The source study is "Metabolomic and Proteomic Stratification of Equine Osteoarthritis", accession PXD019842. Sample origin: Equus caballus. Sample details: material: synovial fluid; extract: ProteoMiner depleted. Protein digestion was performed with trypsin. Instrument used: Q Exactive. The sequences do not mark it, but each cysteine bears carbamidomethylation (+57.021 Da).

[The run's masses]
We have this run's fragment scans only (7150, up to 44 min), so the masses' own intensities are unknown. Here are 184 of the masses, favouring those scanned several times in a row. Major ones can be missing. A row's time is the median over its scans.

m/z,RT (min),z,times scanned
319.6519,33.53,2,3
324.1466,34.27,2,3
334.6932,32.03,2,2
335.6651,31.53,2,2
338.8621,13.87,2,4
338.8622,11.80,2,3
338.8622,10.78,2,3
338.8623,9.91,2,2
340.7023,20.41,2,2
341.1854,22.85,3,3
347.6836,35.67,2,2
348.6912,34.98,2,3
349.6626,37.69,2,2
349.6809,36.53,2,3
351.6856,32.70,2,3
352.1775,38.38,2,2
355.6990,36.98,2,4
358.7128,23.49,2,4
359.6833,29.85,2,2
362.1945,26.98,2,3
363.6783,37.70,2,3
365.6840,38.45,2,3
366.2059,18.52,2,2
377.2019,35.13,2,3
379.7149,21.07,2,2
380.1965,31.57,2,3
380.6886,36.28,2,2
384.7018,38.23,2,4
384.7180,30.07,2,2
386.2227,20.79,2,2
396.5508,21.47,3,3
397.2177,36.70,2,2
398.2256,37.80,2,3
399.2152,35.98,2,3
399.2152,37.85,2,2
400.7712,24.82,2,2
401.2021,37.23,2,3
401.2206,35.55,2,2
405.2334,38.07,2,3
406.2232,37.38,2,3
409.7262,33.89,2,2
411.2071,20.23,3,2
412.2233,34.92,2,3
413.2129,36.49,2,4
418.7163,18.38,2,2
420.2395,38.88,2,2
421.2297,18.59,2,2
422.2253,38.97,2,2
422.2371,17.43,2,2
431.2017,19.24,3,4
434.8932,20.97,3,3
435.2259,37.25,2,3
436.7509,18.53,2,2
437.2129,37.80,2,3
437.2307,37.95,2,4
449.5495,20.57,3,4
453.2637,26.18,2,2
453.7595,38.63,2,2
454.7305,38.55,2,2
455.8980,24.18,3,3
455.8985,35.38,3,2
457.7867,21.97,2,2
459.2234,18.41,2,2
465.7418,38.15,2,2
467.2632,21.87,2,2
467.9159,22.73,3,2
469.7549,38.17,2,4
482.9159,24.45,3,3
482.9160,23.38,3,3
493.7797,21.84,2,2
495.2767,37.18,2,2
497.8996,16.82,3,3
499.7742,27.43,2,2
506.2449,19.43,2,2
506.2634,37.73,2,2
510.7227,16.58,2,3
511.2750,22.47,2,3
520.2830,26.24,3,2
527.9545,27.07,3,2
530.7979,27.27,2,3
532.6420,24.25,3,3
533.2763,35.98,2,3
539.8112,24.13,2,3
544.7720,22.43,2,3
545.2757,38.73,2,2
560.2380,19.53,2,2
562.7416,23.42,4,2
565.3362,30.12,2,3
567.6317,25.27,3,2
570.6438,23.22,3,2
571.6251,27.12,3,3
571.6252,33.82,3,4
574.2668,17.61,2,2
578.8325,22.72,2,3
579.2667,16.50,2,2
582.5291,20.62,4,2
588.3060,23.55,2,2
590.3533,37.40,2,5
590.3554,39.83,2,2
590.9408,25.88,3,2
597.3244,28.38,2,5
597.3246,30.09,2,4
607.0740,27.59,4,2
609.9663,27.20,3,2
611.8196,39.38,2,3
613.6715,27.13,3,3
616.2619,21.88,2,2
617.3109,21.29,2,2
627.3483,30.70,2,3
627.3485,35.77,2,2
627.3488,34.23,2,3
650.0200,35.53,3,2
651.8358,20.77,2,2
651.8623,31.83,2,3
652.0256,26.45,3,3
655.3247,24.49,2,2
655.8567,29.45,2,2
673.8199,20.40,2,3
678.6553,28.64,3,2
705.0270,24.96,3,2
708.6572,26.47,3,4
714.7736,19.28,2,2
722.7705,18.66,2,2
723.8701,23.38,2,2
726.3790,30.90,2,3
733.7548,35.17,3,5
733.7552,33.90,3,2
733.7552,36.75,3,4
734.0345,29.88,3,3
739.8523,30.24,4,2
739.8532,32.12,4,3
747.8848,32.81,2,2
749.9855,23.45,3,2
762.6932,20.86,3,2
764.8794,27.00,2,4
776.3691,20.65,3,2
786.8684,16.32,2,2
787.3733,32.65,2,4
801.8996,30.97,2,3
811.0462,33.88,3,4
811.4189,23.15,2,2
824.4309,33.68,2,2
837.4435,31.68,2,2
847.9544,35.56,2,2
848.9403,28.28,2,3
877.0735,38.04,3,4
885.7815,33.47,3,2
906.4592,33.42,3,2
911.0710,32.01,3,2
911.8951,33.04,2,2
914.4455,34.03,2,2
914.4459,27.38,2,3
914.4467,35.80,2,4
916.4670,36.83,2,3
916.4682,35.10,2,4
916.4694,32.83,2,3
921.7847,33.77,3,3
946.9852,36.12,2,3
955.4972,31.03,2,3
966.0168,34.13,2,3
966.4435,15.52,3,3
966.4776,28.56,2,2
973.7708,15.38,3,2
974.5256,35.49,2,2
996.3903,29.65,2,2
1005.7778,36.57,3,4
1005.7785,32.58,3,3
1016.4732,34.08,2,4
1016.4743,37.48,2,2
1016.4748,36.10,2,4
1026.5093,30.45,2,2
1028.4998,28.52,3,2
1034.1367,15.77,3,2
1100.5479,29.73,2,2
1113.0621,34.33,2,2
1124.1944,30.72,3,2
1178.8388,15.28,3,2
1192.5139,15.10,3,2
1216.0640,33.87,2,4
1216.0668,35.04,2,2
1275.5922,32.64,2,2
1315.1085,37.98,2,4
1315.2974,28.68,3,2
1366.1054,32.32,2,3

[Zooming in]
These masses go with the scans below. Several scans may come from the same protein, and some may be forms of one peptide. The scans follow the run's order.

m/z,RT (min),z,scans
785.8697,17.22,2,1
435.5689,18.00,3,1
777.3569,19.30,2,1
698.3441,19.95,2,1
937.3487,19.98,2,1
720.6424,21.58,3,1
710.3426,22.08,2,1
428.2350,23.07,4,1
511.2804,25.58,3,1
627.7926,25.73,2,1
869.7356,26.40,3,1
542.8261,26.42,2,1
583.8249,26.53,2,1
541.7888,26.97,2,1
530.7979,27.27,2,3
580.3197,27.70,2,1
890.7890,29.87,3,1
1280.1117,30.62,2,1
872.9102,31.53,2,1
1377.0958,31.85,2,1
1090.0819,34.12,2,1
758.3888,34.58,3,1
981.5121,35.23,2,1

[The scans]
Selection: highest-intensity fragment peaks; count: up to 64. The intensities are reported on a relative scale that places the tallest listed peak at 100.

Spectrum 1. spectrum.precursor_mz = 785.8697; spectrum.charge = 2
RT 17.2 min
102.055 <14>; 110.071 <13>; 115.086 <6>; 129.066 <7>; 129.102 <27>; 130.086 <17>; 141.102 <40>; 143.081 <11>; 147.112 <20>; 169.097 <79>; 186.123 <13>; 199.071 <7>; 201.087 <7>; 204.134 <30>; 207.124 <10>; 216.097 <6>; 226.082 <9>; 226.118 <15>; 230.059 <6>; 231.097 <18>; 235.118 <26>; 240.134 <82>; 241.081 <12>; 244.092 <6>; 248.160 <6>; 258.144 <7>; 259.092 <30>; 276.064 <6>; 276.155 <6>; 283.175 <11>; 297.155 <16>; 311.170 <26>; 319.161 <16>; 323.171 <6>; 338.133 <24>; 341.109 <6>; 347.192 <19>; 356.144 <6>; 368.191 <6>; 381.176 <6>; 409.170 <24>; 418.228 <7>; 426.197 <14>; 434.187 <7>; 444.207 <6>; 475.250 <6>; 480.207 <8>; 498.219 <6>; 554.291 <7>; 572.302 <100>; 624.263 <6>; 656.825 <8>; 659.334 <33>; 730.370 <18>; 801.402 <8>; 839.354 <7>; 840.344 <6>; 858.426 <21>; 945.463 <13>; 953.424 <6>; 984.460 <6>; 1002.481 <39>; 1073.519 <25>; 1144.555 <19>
Annotation: a1 102.055, internal-AA-28 115.086, internal-AG 129.066, y1-18 129.102, y1-17 130.086, internal-PA-28 141.102, internal-AA 143.081, y1 147.112, internal-PA 169.097, internal-AE 201.087, internal-AGS 216.097, internal-PGA 226.118, a2 231.097, internal-PAA 240.134, b2-18 241.081, y2-18 258.144, b2 259.092, y2 276.155, internal-PGAA 297.155, internal-PAAA 311.170, b3-18 338.133, y3 347.192, b3 356.144, internal-PAAAG 368.191, b4-18 409.170, y4 418.228, internal-PGAAE 426.197, y5 475.250, b5-18 480.207, b5 498.219, y6-18 554.291, y6 572.302, y16^2 656.825, y7 659.334, y8 730.370, y9 801.402, y10 858.426, y11 945.463, y12 1002.481, y13 1073.519, y14 1144.555
Candidate: EEPAAAGSGAASPGAAEK - almost certain, 99%
From: Myristoylated alanine-rich C-kinase substrate (MARCKS, A0A9L0R1A9)

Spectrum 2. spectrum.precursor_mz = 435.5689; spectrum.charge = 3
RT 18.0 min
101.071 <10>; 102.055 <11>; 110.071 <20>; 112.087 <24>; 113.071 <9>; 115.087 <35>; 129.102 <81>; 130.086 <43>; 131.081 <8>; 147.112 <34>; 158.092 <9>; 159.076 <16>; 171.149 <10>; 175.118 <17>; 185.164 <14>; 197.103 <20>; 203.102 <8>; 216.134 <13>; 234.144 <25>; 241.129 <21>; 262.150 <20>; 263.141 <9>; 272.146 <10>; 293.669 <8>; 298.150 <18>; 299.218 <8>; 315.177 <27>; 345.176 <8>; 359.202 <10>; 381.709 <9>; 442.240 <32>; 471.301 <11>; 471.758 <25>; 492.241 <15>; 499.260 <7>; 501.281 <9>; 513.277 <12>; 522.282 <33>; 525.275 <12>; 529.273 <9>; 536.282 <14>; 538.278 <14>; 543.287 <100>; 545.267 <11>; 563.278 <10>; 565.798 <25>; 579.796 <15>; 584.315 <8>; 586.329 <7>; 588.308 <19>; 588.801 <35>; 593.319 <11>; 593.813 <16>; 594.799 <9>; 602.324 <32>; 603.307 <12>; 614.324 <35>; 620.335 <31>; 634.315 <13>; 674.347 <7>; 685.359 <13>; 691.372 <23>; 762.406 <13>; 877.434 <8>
Annotation: imm. E 102.055, imm. R-17 112.087, y1-18 129.102, y1-17 130.086, a2 131.081, y1 147.112, b3^2 158.092, b2 159.076, y2-18 216.134, y2 234.144, b5-18^2 263.141, b5^2 272.146, b3-17 298.150, b3 315.177, y3-18 345.176, y7^2 381.709, internal-GRID 442.240, b9^2 471.758, y4-18 501.281, b5-18 525.275, b10^2 536.282, b5 543.287, b11^2 579.796, a6 586.329, y11-18^2 593.319, y11-17^2 593.813, y11^2 602.324, y5-17 603.307, b6 614.324, y5 620.335, y6-17 674.347, b7 685.359, y6 691.372, y7 762.406, y8 877.434
Candidate: TGRIDAATRESK - almost certain, 99%
From: Fibrinogen gamma chain (FGG, F6W2Y1)

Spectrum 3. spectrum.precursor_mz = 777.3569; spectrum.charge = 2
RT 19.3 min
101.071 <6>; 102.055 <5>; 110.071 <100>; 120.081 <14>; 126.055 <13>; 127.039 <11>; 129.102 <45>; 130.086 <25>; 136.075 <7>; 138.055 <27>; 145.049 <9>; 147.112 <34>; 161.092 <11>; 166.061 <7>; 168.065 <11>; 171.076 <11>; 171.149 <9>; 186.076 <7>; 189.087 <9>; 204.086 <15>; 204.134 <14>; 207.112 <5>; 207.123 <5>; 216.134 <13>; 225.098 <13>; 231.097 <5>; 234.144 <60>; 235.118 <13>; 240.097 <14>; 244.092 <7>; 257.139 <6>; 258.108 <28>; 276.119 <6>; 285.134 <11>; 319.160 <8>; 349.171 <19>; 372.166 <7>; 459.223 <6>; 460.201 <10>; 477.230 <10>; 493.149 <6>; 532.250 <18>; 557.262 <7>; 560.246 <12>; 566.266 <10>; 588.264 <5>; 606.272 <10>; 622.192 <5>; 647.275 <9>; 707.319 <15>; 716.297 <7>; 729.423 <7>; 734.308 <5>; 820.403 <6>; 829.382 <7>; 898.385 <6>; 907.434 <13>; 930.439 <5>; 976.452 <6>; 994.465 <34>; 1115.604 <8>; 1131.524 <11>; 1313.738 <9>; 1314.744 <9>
Annotation: imm. Q 101.071, imm. E 102.055, imm. H 110.071, imm. F 120.081, y1-18 129.102, y1-17 130.086, y1 147.112, a2 161.092, b2-18 171.076, b2 189.087, y2-18 216.134, internal-HS 225.098, internal-TE 231.097, y2 234.144, internal-QD 244.092, internal-FH-28 257.139, b3-18 258.108, b3 276.119, internal-FH 285.134, y3 349.171, internal-SFH 372.166, y4-18 459.223, y4-17 460.201, y4 477.230, a5 532.250, y10-18^2 557.262, b5 560.246, y10^2 566.266, y5-18 588.264, y5 606.272, b6 647.275, y6 707.319, b7-18 716.297, b7 734.308, y7 820.403, b8-18 829.382, y8 907.434, y9-18 976.452, y9 994.465, y10 1131.524
Candidate: TSSFHSSLTEQDSK - almost certain, 99%
From: Ig-like domain-containing protein (A0A3Q2LJM7)

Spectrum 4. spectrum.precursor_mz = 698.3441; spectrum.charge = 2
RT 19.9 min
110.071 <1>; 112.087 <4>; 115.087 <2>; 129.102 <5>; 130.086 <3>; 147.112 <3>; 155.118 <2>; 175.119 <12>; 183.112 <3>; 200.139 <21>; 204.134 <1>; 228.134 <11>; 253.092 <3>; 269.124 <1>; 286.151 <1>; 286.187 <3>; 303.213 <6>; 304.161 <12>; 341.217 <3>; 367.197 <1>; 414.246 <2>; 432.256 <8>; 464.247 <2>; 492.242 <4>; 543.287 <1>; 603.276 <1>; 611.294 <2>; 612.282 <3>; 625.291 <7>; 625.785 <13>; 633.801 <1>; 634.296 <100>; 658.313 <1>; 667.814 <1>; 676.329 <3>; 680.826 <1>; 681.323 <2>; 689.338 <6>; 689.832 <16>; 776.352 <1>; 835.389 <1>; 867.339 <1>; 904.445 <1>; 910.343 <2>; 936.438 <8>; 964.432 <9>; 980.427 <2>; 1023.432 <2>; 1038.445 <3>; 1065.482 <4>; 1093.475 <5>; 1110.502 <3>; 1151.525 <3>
Annotation: imm. R-17 112.087, y1-18 129.102, y1-17 130.086, y1 147.112, a2 200.139, b2 228.134, y2-17 286.187, y2 303.213, b3 341.217, y3-18 414.246, y3 432.256, a4 464.247, b4 492.242, y4-18 543.287, b5-17 603.276, b10^2 625.291, y5-17 658.313, p-18^2 689.338, p-17^2 689.832, b7 835.389, y7 904.445, a8 936.438, b8 964.432, y8-17 1038.445, a9 1065.482, b9 1093.475, y9-17 1151.525
Candidate: NLIEQTNEERK, carrying a sodium ion in place of a proton (+21.982 Da) at an undetermined site - highly likely, 90%
From: Clusterin (CLU, Q29482)

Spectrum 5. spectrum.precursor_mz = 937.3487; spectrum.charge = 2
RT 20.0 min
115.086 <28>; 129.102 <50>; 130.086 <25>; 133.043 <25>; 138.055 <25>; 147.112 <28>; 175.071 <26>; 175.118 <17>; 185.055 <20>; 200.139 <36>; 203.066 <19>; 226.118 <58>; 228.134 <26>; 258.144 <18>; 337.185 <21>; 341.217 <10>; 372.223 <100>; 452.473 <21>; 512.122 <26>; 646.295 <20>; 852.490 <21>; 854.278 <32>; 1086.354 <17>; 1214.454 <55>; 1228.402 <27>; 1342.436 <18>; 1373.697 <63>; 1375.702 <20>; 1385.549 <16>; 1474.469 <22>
Annotation: y1-18 129.102, y1-17 130.086, imm. C(cam) 133.043, y1 147.112, a2 175.071, b2-18 185.055, b2 203.066, internal-PQ 226.118, internal-GIG 228.134, y2-17 258.144, y3 372.223, b5 512.122, y5 646.295, b9 854.278, b12 1228.402, b13 1342.436
Candidate: DSDGDGIGDVCDNCPQK with a sodium ion in place of a proton (+21.982 Da) (unlocalised) - about even, 40%
From: Cartilage oligomeric matrix protein (COMP, F6U3D3), if the peptide is right

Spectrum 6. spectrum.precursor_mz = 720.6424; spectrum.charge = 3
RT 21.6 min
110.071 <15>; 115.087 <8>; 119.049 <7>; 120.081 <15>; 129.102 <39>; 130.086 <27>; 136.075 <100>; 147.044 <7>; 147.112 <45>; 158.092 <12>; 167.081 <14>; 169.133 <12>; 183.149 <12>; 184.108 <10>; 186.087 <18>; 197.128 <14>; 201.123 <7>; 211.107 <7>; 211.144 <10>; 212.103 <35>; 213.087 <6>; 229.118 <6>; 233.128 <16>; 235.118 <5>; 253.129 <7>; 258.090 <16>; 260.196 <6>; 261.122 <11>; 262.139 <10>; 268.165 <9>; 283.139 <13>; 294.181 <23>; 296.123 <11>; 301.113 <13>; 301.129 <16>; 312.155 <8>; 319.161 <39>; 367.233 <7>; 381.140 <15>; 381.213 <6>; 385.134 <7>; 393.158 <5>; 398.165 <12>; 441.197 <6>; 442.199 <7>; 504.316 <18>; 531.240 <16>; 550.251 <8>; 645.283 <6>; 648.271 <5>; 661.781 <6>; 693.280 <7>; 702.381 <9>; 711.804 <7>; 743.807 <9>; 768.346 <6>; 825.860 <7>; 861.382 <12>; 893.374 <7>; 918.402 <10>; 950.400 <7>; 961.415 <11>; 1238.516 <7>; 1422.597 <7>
Annotation: y1-18 129.102, y1-17 130.086, imm. Y 136.075, y1 147.112, a2 233.128, b2 261.122, y2 262.139, internal-PNA 283.139, internal-NAD 301.113, y3 319.161, internal-PDGD 385.134, internal-PNAD 398.165, y5 531.240, y6 645.283, y11^2 693.280, y12-64^2 711.804, y12^2 743.807, y15-64^2 861.382, y15^2 893.374, y16-64^2 918.402, y16^2 950.400, y8 961.415, y10 1238.516, y12-64 1422.597
Candidate: YPNADLTM(ox)NYCRNPDGDK - almost certain, 99%
From: Plasminogen (PLG, A0A9L0SQ87)

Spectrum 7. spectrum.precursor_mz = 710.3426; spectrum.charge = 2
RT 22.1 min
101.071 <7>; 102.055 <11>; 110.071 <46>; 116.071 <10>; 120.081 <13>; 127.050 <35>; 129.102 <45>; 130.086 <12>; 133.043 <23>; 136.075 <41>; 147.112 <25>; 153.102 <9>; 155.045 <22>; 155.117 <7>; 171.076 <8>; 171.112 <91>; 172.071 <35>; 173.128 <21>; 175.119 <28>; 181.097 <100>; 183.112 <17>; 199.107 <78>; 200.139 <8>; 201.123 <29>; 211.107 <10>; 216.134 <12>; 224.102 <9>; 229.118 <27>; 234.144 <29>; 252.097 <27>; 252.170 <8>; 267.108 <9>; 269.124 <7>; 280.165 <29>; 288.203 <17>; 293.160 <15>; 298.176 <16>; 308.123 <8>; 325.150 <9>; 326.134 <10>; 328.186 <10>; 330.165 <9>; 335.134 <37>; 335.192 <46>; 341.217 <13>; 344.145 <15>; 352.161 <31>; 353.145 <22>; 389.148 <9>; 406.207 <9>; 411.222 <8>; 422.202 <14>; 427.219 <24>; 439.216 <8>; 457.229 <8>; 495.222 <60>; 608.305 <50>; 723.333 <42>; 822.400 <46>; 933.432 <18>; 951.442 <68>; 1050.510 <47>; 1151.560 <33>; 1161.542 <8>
Annotation: imm. E 102.055, y1-18 129.102, y1-17 130.086, imm. C(cam) 133.043, y1 147.112, b2-17 155.045, b2 172.071, y2-18 216.134, y2 234.144, b3-17 252.097, b3 269.124, internal-PTV-18 280.165, internal-PTV 298.176, internal-EVD-18 326.134, internal-VEV 328.186, internal-TVE 330.165, y3 335.192, internal-EVD 344.145, b4-18 352.161, b4-17 353.145, internal-DLC 389.148, internal-PTVE 427.219, internal-EVDL 457.229, y4 495.222, y5 608.305, y6 723.333, y7 822.400, y8-18 933.432, y8 951.442, y9 1050.510, y10 1151.560
Candidate: GNPTVEVDLCTSK - almost certain, 99%
From: phosphopyruvate hydratase (ENO1, A0A3Q2IEM4)

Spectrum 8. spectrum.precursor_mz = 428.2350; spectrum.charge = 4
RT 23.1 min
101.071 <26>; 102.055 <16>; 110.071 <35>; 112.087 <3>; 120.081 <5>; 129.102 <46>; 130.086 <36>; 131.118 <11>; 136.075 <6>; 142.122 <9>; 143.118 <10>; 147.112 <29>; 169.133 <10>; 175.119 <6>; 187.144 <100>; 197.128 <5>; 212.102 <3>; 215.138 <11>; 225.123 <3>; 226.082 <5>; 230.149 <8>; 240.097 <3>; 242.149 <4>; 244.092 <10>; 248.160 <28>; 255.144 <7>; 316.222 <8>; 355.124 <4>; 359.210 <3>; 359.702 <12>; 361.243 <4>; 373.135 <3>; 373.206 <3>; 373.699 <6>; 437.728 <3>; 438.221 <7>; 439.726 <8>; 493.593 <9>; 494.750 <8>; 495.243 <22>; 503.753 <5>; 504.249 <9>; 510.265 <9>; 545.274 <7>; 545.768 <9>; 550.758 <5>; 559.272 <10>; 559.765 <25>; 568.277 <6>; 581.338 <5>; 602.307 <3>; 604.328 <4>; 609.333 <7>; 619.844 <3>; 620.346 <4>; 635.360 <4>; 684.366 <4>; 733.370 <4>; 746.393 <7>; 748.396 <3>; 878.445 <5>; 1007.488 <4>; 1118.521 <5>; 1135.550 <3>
Annotation: imm. Q 101.071, imm. E 102.055, imm. H 110.071, imm. R-17 112.087, y1-18 129.102, y1-17 130.086, y1 147.112, a2 187.144, b2-18 197.128, b2 215.138, internal-EN-18 226.082, y2-18 230.149, internal-LQ 242.149, internal-EN 244.092, y2 248.160, internal-ENE-18 355.124, y3 361.243, internal-ENE 373.135, b10-17^2 602.307, y5 604.328, y10^2 619.844, y10^2 iso1 620.346, y11^2 684.366, y6 733.370, y12^2 748.396
Candidate: TLQELRVHENEITK - almost certain, 99%
From: Decorin (DCN, O46542)

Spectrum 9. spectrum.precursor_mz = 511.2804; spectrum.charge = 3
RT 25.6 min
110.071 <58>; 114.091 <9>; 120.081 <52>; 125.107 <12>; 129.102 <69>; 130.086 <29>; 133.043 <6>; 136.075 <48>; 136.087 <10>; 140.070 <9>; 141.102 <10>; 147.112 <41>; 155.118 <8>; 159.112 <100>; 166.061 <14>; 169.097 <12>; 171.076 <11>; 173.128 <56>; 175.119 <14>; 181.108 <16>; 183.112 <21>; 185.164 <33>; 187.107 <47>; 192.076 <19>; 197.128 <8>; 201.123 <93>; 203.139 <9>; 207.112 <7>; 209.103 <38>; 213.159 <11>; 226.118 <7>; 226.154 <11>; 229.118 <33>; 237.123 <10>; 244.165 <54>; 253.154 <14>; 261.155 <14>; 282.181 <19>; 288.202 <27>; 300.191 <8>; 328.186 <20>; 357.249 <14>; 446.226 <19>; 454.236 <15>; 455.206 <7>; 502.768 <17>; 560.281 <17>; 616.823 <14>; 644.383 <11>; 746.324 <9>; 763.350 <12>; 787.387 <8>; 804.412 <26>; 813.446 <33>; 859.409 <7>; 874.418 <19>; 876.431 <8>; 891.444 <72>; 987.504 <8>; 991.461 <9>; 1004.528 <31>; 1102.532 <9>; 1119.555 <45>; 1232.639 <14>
Annotation: y1-18 129.102, y1-17 130.086, imm. C(cam) 133.043, y1 147.112, a2 173.128, b2-18 183.112, b2 201.123, y2 261.155, b3-18 282.181, b3 300.191, internal-VLD 328.186, y7^2 446.226, y8^2 502.768, y9^2 560.281, y10^2 616.823, y5 644.383, y6-17 787.387, y6 804.412, y7-17 874.418, y7 891.444, y8-17 987.504, y8 1004.528, y9-17 1102.532, y9 1119.555, y10 1232.639
Candidate: LSVLDLSCNRLNK - almost certain, 99%
From: Monocyte differentiation antigen CD14 (CD14, Q9TTT3)

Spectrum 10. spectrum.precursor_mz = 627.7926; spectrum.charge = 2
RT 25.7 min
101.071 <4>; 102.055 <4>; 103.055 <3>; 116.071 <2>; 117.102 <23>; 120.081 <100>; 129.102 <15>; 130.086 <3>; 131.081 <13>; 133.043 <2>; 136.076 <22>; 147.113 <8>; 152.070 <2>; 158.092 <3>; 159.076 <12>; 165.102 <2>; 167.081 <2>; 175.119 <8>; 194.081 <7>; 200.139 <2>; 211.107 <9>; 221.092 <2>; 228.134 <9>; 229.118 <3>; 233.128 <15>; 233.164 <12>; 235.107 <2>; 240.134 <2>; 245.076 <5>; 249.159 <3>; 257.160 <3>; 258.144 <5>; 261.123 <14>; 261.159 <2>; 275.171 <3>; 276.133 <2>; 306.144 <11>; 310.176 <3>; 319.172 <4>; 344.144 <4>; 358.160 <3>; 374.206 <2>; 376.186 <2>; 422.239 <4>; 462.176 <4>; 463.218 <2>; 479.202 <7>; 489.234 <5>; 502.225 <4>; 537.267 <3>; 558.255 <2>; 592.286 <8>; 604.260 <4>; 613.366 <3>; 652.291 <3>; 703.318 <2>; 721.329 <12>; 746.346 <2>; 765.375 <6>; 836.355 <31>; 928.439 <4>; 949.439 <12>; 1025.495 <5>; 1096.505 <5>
Annotation: imm. E 102.055, imm. F 120.081, a2 131.081, imm. C(cam) 133.043, y1-17 158.092, b2 159.076, y1 175.119, internal-ID 229.118, internal-FI-28 233.164, internal-DE 245.076, internal-FI 261.159, b3 306.144, y3 319.172, internal-IDE 358.160, internal-FID 376.186, y4-17 462.176, y4 479.202, y5 592.286, y6-18 703.318, y6 721.329, y7 836.355, y8 949.439, y9 1096.505
Candidate: SAFIDELCGSR - almost certain, 99%
From: Extracellular matrix protein 1 (ECM1, F6QYS3)
Likely interfering peptide: VQPYLDDFQK, 2+, precursor 626.81. Ions: y1 147.113, b2 228.134, y2 275.171, y3 422.239, y4 537.267, y5 652.291, y6 765.375, y7 928.439, y8 1025.495

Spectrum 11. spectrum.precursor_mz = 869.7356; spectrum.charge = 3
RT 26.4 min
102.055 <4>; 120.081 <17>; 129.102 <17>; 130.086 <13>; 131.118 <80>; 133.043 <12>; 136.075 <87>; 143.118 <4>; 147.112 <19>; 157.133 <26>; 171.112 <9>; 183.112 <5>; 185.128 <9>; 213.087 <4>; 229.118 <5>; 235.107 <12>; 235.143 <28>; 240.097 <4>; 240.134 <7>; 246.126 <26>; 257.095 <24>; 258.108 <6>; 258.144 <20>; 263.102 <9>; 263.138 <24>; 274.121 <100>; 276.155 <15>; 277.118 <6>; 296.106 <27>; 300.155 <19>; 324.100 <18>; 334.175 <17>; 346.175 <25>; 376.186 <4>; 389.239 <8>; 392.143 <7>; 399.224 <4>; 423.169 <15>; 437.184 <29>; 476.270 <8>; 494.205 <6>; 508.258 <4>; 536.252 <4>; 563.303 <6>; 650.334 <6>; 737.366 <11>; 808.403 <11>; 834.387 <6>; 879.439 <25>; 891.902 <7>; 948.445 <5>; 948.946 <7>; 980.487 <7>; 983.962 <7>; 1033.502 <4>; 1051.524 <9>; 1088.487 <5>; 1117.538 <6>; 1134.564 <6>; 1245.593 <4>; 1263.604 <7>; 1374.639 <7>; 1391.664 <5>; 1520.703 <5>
Annotation: imm. E 102.055, imm. F 120.081, y1-18 129.102, y1-17 130.086, imm. C(cam) 133.043, imm. Y 136.075, y1 147.112, a2 296.106, b2 324.100
Candidate: YCTFEHYEEILKEKPTDYNK - about even, 50%; GAEDDLNTIAAGTMTGM(ox)LYKCTEK isolated at M+1 - less likely, 10%
The evidence is split between these peptides.

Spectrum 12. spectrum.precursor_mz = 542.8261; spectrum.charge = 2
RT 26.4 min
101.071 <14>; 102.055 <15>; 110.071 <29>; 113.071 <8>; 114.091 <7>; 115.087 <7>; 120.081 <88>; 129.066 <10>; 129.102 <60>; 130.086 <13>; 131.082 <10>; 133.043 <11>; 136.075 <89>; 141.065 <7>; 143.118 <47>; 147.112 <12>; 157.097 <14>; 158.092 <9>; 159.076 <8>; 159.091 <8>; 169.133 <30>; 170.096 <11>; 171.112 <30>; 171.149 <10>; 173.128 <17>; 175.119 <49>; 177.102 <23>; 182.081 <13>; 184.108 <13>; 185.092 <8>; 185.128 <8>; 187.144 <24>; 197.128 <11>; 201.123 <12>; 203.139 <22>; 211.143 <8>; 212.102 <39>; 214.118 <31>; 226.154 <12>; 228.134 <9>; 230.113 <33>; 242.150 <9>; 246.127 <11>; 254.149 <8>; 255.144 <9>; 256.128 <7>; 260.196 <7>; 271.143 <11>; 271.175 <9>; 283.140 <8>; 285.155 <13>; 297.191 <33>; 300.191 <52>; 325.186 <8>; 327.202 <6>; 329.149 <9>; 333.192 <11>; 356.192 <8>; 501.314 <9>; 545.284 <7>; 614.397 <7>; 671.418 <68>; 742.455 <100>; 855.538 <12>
Annotation: a2 115.087, y1-17 158.092, y1 175.119, b3-18 212.102, b3 230.113, internal-ASP 256.128, y2-17 271.175, internal-PAK 297.191, b4-18 325.186, y6 671.418, y7 742.455, y8 855.538
Candidate: AASLASPAKLR - highly likely, 90%
From: Regulator of G protein signaling 10 (RGS10, A0A5F5PP32)

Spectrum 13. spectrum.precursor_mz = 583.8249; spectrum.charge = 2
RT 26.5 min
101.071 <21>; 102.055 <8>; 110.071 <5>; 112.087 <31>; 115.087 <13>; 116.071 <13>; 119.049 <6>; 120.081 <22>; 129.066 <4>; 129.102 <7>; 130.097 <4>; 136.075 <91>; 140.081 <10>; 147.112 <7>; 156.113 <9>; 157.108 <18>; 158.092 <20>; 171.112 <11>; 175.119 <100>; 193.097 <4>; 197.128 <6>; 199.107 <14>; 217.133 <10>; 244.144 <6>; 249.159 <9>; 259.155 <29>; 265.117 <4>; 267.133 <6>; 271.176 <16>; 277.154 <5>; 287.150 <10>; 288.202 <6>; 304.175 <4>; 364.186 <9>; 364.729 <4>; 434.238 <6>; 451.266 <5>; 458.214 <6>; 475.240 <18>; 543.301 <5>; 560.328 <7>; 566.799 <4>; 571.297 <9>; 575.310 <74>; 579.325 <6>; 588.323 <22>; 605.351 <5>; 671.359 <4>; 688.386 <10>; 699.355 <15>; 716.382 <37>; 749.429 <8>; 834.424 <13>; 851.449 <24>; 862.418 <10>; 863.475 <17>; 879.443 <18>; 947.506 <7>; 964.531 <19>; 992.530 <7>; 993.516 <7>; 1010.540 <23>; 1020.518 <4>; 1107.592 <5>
Annotation: imm. Q 101.071, imm. R-17 112.087, imm. F 120.081, imm. Y 136.075, y1-18 157.108, y1-17 158.092, internal-GL 171.112, y1 175.119, internal-YL-28 249.159, y2-17 271.176, internal-YL 277.154, b2-17 287.150, y2 288.202, b2 304.175, y3-17 434.238, y3 451.266, b4-17 458.214, b4 475.240, a5 560.328, b5-17 571.297, p-17^2 575.310, y4 579.325, b5 588.323, a6 688.386, b6-17 699.355, b6 716.382, y6 749.429, a7 851.449, b7-17 862.418, y7 863.475, b7 879.443, a8 964.531, b8 992.530, y8-17 993.516, y8 1010.540
Candidate: RFNGLQYLR - almost certain, 99%
From: Lumican (LUM, A0A9L0T021)

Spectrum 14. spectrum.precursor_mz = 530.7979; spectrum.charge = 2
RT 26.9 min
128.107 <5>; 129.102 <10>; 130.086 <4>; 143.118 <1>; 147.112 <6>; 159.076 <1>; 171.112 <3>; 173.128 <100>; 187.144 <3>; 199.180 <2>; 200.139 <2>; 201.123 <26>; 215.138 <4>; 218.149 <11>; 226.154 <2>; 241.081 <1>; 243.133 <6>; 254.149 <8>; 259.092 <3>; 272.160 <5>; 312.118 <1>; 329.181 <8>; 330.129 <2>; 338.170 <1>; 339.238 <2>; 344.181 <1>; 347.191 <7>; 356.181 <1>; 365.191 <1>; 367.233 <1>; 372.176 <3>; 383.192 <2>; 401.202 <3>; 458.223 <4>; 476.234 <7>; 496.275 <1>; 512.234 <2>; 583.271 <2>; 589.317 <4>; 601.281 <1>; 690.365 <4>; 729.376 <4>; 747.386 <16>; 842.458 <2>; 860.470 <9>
Annotation: y1-18 129.102, y1-17 130.086, internal-LG-28 143.118, y1 147.112, internal-GT 159.076, internal-LG 171.112, a2 173.128, internal-TL-28 187.144, y2-18 200.139, b2 201.123, internal-TL 215.138, y2 218.149, internal-EE-18 241.081, internal-LE 243.133, internal-LGT-18 254.149, internal-EE 259.092, internal-LGT 272.160, internal-EEA-18 312.118, y3-18 329.181, internal-EEA 330.129, internal-TLE 344.181, y3 347.191, y7-18^2 365.191, internal-LEE 372.176, internal-GTLE 401.202, y4-18 458.223, y4 476.234, y5 589.317, y6 690.365, y7-18 729.376, y7 747.386, y8-18 842.458, y8 860.470
Candidate: SLLGTLEEAK - almost certain, 99%
From: Clusterin (CLU, Q29482)

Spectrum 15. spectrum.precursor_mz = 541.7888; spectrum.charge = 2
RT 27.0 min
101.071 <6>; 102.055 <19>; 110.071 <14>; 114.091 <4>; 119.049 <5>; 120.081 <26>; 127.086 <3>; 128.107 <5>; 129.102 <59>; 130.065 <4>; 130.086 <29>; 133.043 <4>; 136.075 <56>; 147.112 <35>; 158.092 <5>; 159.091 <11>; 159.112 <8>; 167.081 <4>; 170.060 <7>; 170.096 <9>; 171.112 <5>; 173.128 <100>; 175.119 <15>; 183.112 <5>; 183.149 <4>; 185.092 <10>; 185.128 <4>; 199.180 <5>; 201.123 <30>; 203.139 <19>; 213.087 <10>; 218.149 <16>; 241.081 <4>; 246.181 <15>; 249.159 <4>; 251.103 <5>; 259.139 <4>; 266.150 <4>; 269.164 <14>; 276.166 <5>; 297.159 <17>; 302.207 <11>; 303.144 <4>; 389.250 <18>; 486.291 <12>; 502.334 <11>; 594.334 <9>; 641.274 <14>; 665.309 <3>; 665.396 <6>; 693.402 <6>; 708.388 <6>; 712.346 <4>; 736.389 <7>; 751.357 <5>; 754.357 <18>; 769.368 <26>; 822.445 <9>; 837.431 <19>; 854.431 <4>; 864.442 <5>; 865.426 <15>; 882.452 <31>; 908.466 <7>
Against scan 14, this peptide measures about 21.98 Da heavier. The peaks in common include that scan's b2, y1 and y2. Moved by the same mass: scan 14's y6 to 712.346, y7 to 769.368, y8 to 882.452.
Annotation: imm. E 102.055, y1-18 129.102, y1-17 130.086, y1 147.112, a2 173.128, b2-18 183.112, b2 201.123, y2 218.149, a7 708.388, y6 712.346, b7 736.389, y7-18 751.357, y7 769.368, a8 837.431, y8-18 864.442, b8 865.426, y8 882.452
Candidate: SLLGTLEEAK with a sodium ion in place of a proton (+21.982 Da) (unlocalised) - highly likely, 90%
From: Clusterin (CLU, Q29482)

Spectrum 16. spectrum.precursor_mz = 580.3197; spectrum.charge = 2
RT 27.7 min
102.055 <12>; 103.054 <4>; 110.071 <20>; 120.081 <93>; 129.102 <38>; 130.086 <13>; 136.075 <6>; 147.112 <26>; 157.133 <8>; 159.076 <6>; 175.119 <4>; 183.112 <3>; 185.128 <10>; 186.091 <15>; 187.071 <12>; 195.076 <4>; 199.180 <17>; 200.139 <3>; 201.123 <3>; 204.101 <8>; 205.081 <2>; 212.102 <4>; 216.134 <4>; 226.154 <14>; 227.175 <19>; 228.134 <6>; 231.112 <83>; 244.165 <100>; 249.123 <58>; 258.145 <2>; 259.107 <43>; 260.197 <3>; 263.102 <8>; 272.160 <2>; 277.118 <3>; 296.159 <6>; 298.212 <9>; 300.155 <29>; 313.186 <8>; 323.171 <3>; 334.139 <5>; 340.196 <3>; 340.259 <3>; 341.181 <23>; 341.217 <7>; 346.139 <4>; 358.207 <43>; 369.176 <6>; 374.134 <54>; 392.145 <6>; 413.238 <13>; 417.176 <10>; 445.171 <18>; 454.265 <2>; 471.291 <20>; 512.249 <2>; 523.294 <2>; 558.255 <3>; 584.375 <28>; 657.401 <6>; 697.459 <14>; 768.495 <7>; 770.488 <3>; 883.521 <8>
Annotation: a1 102.055, imm. F 120.081, y1-18 129.102, y1-17 130.086, y1 147.112, internal-AL-28 157.133, internal-DA-28 159.076, internal-AL 185.128, internal-DA 187.071, internal-LL-28 199.180, internal-IN-28 200.139, internal-NP 212.102, y2-18 226.154, internal-LL 227.175, internal-IN 228.134, y2 244.165, a2 249.123, b2-18 259.107, internal-FD 263.102, b2 277.118, internal-ALL 298.212, internal-DAL 300.155, internal-FDA 334.139, y3-18 340.196, internal-LLI 340.259, y3-17 341.181, internal-LIN 341.217, y3 358.207, b3-18 374.134, b3 392.145, internal-DALL 413.238, b4-18 445.171, y4-17 454.265, y4 471.291, b5-18 558.255, y5 584.375, y6 697.459, y7 768.495, y8 883.521
Candidate: EFDALLINPK - almost certain, 99%
From: Guanine deaminase (GDA, A0A9L0RZV4)

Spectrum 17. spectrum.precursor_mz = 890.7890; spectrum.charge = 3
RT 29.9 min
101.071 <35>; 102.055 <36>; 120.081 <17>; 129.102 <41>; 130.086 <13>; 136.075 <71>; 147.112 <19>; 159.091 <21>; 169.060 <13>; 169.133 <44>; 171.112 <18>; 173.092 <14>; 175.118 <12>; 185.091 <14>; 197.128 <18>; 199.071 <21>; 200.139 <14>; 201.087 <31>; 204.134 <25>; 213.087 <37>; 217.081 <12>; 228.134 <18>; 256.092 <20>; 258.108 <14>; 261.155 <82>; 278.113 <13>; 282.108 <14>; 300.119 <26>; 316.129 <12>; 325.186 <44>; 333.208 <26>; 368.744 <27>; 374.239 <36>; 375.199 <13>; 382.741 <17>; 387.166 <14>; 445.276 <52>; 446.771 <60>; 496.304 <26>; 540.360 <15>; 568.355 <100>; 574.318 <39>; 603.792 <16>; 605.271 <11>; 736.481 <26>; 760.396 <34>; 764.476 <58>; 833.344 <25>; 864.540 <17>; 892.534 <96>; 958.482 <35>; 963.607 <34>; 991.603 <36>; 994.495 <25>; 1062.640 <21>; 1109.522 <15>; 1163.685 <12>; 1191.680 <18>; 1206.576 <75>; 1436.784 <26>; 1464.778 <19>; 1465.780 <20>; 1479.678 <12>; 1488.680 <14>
Annotation: imm. Q 101.071, imm. E 102.055, imm. F 120.081, y1-18 129.102, y1-17 130.086, y1 147.112, imm. W 159.091, internal-PV-28 169.133, internal-VA 171.112, internal-AE-28 173.092, internal-PD-28 185.091, internal-PV 197.128, internal-SE-18 199.071, internal-VQ-28 200.139, internal-AE 201.087, y2 204.134, internal-PD 213.087, internal-SE 217.081, internal-VQ 228.134, internal-AEG 258.108, y3 261.155, internal-PDS-18 282.108, internal-PDS 300.119, internal-WE 316.129, internal-QPV 325.186, b6^2 333.208, y4 374.239, b7^2 382.741, internal-WEA 387.166, y5 445.276, b8^2 446.771, b9^2 496.304, a5 540.360, b5 568.355, y6 574.318, y11^2 603.792, a7 736.481, y7 760.396, b7 764.476, a8 864.540, b8 892.534, a9 963.607, b9 991.603, y9 994.495, b10 1062.640, y10 1109.522, a11 1163.685, b11 1191.680, y11 1206.576, a14 1436.784, b14 1464.778, b14 iso1 1465.780, y14 1479.678
Candidate: VLRAQPVQVAEGSEPDSFWEALGGK - almost certain, 99%
From: Gelsolin (GSN, Q28372)

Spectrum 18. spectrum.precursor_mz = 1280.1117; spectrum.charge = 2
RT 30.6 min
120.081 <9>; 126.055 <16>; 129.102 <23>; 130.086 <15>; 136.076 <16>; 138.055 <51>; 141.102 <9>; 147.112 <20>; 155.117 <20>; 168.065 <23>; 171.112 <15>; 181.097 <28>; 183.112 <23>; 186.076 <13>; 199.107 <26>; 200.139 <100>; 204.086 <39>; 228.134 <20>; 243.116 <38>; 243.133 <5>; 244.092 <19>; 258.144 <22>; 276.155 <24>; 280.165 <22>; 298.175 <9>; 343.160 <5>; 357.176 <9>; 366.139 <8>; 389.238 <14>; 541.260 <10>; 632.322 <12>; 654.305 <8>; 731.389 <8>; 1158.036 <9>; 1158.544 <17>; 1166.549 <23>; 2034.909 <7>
Annotation: y1-18 129.102, y1-17 130.086, imm. Y 136.076, y1 147.112, internal-PT-28 171.112, internal-PT-18 181.097, internal-PT 199.107, a2 200.139, b2 228.134, internal-LE 243.133, internal-NE 244.092, y2-18 258.144, y2 276.155, internal-PTV-18 280.165, internal-PTV 298.175, internal-VNE 343.160, internal-ENL 357.176, y3 389.238, internal-PTVNE 541.260, y5 632.322, y6 731.389, y19-17^2 1158.036, y19-17^2 iso1 1158.544, y19^2 1166.549, y16 2034.909
Candidate: NIPTVNENLENYYLEVNELEK + a sodium ion in place of a proton (+21.982 Da) (site open) - about even, 40%
From: Lumican (LUM, A0A9L0T021), if the peptide is right

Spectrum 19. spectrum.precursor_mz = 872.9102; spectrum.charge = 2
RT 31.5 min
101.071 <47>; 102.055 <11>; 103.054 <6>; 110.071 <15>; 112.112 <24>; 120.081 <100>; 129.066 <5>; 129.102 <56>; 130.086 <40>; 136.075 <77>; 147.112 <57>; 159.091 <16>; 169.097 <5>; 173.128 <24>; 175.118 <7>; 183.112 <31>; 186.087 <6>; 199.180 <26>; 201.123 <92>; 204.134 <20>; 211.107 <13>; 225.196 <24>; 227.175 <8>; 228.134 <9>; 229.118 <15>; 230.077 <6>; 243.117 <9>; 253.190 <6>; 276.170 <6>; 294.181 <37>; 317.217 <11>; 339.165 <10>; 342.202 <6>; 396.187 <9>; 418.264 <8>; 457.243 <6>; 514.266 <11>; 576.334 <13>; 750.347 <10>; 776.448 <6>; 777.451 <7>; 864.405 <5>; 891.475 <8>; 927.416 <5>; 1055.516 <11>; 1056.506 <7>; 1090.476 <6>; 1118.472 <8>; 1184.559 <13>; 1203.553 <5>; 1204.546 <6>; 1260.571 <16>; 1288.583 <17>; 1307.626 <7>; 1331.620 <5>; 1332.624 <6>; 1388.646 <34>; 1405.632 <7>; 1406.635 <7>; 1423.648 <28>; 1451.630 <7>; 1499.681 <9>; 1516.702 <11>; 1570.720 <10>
Annotation: imm. Q 101.071, a1 102.055, imm. F 120.081, y1-18 129.102, y1-17 130.086, imm. Y 136.075, y1 147.112, internal-QG 186.087, a2 201.123, b2-18 211.107, internal-VQ 228.134, b2 229.118, y2-18 276.170, y2 294.181, b3-18 339.165, b4-18 396.187, y3 457.243, y4 514.266, y13-17^2 750.347, p-17^2 864.405, a10 1090.476, b10 1118.472, y10 1184.559, b12 1288.583, y11 1331.620, y11 iso1 1332.624, y12 1388.646, a13 1423.648, b13 1451.630, y13-17 1499.681, y13 1516.702
Candidate: EVQGFESATFLGYFK + a sodium ion in place of a proton (+21.982 Da) (site open) - highly likely, 90%
From: Gelsolin (GSN, Q28372)

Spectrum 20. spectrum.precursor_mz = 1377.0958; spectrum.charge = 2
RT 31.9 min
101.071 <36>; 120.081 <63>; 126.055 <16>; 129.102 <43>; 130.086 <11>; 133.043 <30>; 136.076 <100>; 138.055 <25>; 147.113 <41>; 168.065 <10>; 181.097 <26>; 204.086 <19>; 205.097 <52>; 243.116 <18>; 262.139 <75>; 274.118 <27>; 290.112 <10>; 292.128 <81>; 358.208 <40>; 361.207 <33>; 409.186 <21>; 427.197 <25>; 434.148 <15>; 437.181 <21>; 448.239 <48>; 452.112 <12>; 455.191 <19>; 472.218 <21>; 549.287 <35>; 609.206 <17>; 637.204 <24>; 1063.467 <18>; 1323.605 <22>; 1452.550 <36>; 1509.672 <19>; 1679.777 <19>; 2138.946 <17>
Annotation: imm. Q 101.071, imm. F 120.081, y1-18 129.102, y1-17 130.086, imm. C(cam) 133.043, imm. Y 136.076, y1 147.113, b2 205.097, y2 262.139, b3-18 274.118, b3 292.128, y3 361.207, a4 427.197, b4-18 437.181, y4 448.239, b4 455.191, y5 549.287, b13 1452.550, y13 1509.672, y15 1679.777, y19 2138.946
Candidate: FGSYCPTTCGIADFLSNYQTSVDK plus a sodium ion in place of a proton (+21.982 Da), site not determined - highly likely, 90%
From: Fibrinogen gamma chain (FGG, F6W2Y1)

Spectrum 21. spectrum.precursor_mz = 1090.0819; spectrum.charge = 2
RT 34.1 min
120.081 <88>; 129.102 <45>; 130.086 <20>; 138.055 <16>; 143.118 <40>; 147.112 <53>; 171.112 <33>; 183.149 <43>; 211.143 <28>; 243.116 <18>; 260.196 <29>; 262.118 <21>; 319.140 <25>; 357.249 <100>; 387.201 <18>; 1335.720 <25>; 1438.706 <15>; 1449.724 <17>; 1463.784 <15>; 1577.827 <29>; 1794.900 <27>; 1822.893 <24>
Annotation: imm. F 120.081, y1-18 129.102, y1-17 130.086, a2 143.118, y1 147.112, b2 171.112, internal-PL-28 183.149, internal-PL 211.143, y2 260.196, internal-FN 262.118, internal-FNG 319.140, y3 357.249, y12 1335.720, y13 1463.784, y14 1577.827, b17 1822.893
Candidate: AVFNGLNQMIVVELGTNPLK, carrying a sodium ion in place of a proton (+21.982 Da) at an undetermined site - about even, 40%
From: Decorin (DCN, O46542), if the peptide is right

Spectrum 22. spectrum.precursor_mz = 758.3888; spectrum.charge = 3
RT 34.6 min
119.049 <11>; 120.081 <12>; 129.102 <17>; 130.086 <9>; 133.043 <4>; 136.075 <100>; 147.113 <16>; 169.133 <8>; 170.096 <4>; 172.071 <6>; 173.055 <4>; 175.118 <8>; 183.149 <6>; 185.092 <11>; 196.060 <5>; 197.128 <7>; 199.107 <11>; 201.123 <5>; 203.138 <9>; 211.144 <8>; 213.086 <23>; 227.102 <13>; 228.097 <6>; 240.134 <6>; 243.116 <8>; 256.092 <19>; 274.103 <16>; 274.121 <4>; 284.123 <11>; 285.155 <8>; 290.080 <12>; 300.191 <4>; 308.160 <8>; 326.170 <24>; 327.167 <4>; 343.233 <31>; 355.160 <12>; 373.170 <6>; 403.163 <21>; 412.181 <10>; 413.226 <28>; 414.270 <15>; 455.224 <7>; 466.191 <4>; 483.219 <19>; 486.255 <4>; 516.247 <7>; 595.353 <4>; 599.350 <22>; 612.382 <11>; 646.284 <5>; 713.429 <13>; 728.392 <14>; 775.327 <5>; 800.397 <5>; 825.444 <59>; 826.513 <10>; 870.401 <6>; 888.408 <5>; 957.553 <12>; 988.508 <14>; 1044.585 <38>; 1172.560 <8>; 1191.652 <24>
Annotation: y1-18 129.102, y1-17 130.086, imm. C(cam) 133.043, imm. Y 136.075, y1 147.113, internal-PV-28 169.133, internal-NG 172.071, b2 173.055, internal-PV 197.128, internal-PE-28 199.107, internal-TV 201.123, internal-PE 227.102, b3-18 256.092, b3 274.103, internal-LC 274.121, internal-PEG 284.123, internal-ING 285.155, internal-CE 290.080, y3 343.233, b4-18 355.160, b4 373.170, internal-LCE 403.163, internal-PEGQ 412.181, y8^2 413.226, y4 414.270, internal-PEGQA 483.219, b5 486.255, internal-LCEL 516.247, y6 599.350, b6 646.284, y7 728.392, b7 775.327, y8 825.444, b8-18 870.401, b8 888.408, y9 988.508, b11 1172.560
Candidate: DGTVLCELINGLYPEGQAPVK - almost certain, 99%
From: Transgelin (TAGLN2, F6QXN5)

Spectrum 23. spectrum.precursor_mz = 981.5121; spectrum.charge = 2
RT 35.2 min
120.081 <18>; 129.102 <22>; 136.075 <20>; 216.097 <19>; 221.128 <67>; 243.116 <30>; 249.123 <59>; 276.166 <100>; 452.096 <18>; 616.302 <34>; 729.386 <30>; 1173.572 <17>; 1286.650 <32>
Annotation: imm. F 120.081, internal-SQ 216.097, a2 221.128, b2 249.123, y2 276.166, y6 616.302, y7 729.386, y11 1173.572, y12 1286.650
Candidate: TFVSQIIDTLDIGPADTR - highly likely, 90%
From: Matrilin-3 (MATN3, A0A9L0SUF5)

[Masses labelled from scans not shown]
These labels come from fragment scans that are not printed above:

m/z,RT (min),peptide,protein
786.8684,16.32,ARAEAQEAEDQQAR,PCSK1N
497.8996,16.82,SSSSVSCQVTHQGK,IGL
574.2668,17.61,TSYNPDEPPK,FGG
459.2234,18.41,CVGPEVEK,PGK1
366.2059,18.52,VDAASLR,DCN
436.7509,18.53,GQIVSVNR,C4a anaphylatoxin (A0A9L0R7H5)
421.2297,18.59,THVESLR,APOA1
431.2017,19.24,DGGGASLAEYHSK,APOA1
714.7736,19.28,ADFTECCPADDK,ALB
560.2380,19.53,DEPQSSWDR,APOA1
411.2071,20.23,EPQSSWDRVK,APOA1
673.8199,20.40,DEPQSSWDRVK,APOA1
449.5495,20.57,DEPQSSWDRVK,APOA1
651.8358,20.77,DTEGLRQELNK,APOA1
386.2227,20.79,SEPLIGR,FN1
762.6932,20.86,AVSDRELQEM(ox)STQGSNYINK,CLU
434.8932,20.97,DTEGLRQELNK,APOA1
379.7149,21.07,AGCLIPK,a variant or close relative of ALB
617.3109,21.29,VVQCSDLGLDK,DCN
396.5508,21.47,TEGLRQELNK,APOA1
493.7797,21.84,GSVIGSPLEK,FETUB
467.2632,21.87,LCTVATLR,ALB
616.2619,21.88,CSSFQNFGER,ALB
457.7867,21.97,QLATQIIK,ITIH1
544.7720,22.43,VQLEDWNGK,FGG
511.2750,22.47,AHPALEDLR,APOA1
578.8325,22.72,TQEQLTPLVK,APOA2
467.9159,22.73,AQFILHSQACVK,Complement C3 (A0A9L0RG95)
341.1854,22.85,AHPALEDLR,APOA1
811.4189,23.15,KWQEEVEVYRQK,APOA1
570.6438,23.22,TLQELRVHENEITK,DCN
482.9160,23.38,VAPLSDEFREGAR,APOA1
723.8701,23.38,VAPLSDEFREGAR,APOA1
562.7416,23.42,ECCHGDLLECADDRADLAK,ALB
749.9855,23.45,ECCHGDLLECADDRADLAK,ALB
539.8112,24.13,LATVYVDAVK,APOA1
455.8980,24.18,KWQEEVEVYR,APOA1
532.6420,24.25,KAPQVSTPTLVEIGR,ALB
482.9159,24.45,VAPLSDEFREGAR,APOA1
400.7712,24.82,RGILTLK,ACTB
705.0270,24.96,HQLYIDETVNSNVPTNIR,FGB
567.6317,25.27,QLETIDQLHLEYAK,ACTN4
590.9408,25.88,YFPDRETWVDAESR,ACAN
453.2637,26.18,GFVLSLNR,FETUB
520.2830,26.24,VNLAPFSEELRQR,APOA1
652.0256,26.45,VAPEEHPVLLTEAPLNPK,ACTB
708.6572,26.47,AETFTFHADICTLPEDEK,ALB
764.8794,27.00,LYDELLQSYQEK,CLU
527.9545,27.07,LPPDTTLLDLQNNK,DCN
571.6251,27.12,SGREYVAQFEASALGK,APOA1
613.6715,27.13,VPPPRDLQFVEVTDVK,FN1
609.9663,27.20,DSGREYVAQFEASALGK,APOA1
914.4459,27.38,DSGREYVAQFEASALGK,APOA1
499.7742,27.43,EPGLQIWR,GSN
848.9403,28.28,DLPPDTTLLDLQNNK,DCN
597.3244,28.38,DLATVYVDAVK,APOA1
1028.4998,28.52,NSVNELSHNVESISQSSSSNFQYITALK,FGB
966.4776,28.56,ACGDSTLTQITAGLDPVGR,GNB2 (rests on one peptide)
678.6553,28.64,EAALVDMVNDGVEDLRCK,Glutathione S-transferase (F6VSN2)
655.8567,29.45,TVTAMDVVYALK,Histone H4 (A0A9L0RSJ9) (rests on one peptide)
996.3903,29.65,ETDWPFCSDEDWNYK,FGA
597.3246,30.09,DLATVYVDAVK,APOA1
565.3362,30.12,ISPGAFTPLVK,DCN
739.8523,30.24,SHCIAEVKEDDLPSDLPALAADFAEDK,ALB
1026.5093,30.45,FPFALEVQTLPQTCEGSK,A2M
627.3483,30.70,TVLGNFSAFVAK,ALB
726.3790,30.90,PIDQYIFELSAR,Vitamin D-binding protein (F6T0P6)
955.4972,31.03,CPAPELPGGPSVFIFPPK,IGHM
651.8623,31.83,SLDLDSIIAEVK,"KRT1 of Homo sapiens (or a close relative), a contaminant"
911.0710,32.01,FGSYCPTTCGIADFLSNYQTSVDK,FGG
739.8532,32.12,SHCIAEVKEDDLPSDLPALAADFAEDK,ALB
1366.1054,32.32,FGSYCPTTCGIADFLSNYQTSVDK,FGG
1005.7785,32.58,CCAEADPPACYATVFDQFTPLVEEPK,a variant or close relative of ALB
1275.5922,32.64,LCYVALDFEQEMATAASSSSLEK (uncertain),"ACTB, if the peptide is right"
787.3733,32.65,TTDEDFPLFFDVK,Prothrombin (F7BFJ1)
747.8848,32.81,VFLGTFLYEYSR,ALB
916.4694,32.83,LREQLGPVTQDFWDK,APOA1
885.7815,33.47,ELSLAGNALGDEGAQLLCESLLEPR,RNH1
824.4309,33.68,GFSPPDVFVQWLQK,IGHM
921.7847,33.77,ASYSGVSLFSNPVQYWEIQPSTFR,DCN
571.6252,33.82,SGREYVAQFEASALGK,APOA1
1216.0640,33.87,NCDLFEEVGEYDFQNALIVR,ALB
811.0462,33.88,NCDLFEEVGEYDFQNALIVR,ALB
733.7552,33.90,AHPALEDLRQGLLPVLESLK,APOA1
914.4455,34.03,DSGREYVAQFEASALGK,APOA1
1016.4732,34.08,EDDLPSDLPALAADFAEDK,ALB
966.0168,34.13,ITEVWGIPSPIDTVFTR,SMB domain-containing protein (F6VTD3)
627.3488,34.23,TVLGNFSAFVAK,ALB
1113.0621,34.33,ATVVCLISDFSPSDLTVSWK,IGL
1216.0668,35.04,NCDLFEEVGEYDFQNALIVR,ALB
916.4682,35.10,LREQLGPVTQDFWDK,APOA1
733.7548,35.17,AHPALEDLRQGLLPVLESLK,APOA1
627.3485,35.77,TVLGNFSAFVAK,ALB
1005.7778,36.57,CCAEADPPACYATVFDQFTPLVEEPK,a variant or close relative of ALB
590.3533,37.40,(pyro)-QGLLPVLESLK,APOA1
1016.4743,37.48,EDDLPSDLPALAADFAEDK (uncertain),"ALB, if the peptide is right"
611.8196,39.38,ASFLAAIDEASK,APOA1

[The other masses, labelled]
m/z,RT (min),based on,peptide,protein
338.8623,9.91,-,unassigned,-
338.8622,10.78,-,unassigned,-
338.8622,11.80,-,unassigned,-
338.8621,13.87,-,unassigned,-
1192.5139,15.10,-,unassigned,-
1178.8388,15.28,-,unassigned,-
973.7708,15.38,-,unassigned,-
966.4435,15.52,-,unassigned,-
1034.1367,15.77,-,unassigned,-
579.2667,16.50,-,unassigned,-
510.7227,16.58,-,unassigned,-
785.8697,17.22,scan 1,EEPAAAGSGAASPGAAEK,MARCKS
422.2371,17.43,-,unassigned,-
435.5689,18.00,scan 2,TGRIDAATRESK,FGG
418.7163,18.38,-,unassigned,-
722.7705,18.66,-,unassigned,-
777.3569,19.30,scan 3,TSSFHSSLTEQDSK,Ig-like domain-containing protein (A0A3Q2LJM7)
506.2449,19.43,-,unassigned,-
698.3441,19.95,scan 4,"NLIEQTNEERK and a sodium ion in place of a proton (+21.982 Da), position not fixed by the fragments",CLU
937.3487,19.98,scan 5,DSDGDGIGDVCDNCPQK + a sodium ion in place of a proton (+21.982 Da) (site open) (only a guess),"COMP, if the peptide is right"
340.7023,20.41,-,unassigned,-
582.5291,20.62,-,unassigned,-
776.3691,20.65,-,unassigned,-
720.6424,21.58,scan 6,YPNADLTM(ox)NYCRNPDGDK,PLG
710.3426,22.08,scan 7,GNPTVEVDLCTSK,ENO1
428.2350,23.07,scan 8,TLQELRVHENEITK,DCN
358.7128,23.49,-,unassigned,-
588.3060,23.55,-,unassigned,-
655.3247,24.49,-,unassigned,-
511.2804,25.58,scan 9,LSVLDLSCNRLNK,CD14
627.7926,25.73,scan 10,SAFIDELCGSR,ECM1
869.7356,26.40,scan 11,YCTFEHYEEILKEKPTDYNK (uncertain),-
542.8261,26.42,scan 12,AASLASPAKLR,RGS10
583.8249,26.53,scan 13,RFNGLQYLR,LUM
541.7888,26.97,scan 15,"SLLGTLEEAK and a sodium ion in place of a proton (+21.982 Da), position not fixed by the fragments",CLU
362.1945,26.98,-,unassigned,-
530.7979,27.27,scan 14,SLLGTLEEAK,CLU
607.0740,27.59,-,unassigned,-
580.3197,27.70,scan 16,EFDALLINPK,GDA
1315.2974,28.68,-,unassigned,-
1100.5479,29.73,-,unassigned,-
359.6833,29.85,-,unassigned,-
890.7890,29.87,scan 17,VLRAQPVQVAEGSEPDSFWEALGGK,GSN
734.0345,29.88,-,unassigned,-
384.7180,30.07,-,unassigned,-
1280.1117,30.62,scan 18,NIPTVNENLENYYLEVNELEK + a sodium ion in place of a proton (+21.982 Da) (site open) (only a guess),"LUM, if the peptide is right"
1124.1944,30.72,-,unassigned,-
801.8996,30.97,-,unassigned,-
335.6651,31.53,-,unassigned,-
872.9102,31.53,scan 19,EVQGFESATFLGYFK with a sodium ion in place of a proton (+21.982 Da); the site is not settled,GSN
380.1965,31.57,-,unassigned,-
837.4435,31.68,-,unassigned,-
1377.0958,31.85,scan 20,"FGSYCPTTCGIADFLSNYQTSVDK and a sodium ion in place of a proton (+21.982 Da), position not fixed by the fragments",FGG
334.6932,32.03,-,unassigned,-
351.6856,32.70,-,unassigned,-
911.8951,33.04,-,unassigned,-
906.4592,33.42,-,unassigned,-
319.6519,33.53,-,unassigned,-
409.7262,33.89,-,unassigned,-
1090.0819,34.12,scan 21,AVFNGLNQMIVVELGTNPLK with a sodium ion in place of a proton (+21.982 Da); the site is not settled (only a guess),"DCN, if the peptide is right"
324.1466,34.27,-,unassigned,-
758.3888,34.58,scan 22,DGTVLCELINGLYPEGQAPVK,TAGLN2
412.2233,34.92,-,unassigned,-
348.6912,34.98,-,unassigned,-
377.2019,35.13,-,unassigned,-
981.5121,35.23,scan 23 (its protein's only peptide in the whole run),TFVSQIIDTLDIGPADTR,MATN3 (rests on one peptide)
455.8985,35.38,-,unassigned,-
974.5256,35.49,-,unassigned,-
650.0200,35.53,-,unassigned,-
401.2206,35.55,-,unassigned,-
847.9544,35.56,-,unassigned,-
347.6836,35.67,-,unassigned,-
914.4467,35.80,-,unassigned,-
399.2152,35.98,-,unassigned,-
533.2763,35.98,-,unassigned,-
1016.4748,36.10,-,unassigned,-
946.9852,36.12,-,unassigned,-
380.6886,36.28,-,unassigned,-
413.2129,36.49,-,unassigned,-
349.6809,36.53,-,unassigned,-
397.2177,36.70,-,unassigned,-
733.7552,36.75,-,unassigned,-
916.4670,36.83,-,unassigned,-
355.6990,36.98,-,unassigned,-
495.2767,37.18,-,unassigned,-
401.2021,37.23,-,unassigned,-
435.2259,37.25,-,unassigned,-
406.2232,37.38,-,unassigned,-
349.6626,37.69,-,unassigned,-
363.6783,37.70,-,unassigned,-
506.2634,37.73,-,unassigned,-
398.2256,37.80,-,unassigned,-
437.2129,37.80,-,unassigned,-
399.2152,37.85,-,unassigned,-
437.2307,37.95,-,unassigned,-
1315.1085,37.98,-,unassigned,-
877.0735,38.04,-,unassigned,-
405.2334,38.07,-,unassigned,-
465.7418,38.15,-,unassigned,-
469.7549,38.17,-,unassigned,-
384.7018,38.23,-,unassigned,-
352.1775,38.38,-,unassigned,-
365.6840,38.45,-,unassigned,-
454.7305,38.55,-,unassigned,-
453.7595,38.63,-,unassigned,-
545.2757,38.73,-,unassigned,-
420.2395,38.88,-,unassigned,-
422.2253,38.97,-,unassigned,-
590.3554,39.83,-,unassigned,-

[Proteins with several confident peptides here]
- Scans 2 and 20: 2 peptides of Fibrinogen gamma chain (FGG, F6W2Y1). These scans cover residues 41-64 and 102-113 of its 444 residues.
- Scans 4, 14 and 15: 2 peptides of Clusterin (CLU, Q29482). These scans cover residues 57-77 of its 449 residues.
- Scans 17 and 19: 2 peptides of Gelsolin (GSN, Q28372). These scans cover residues 97-111 and 573-597 of its 731 residues.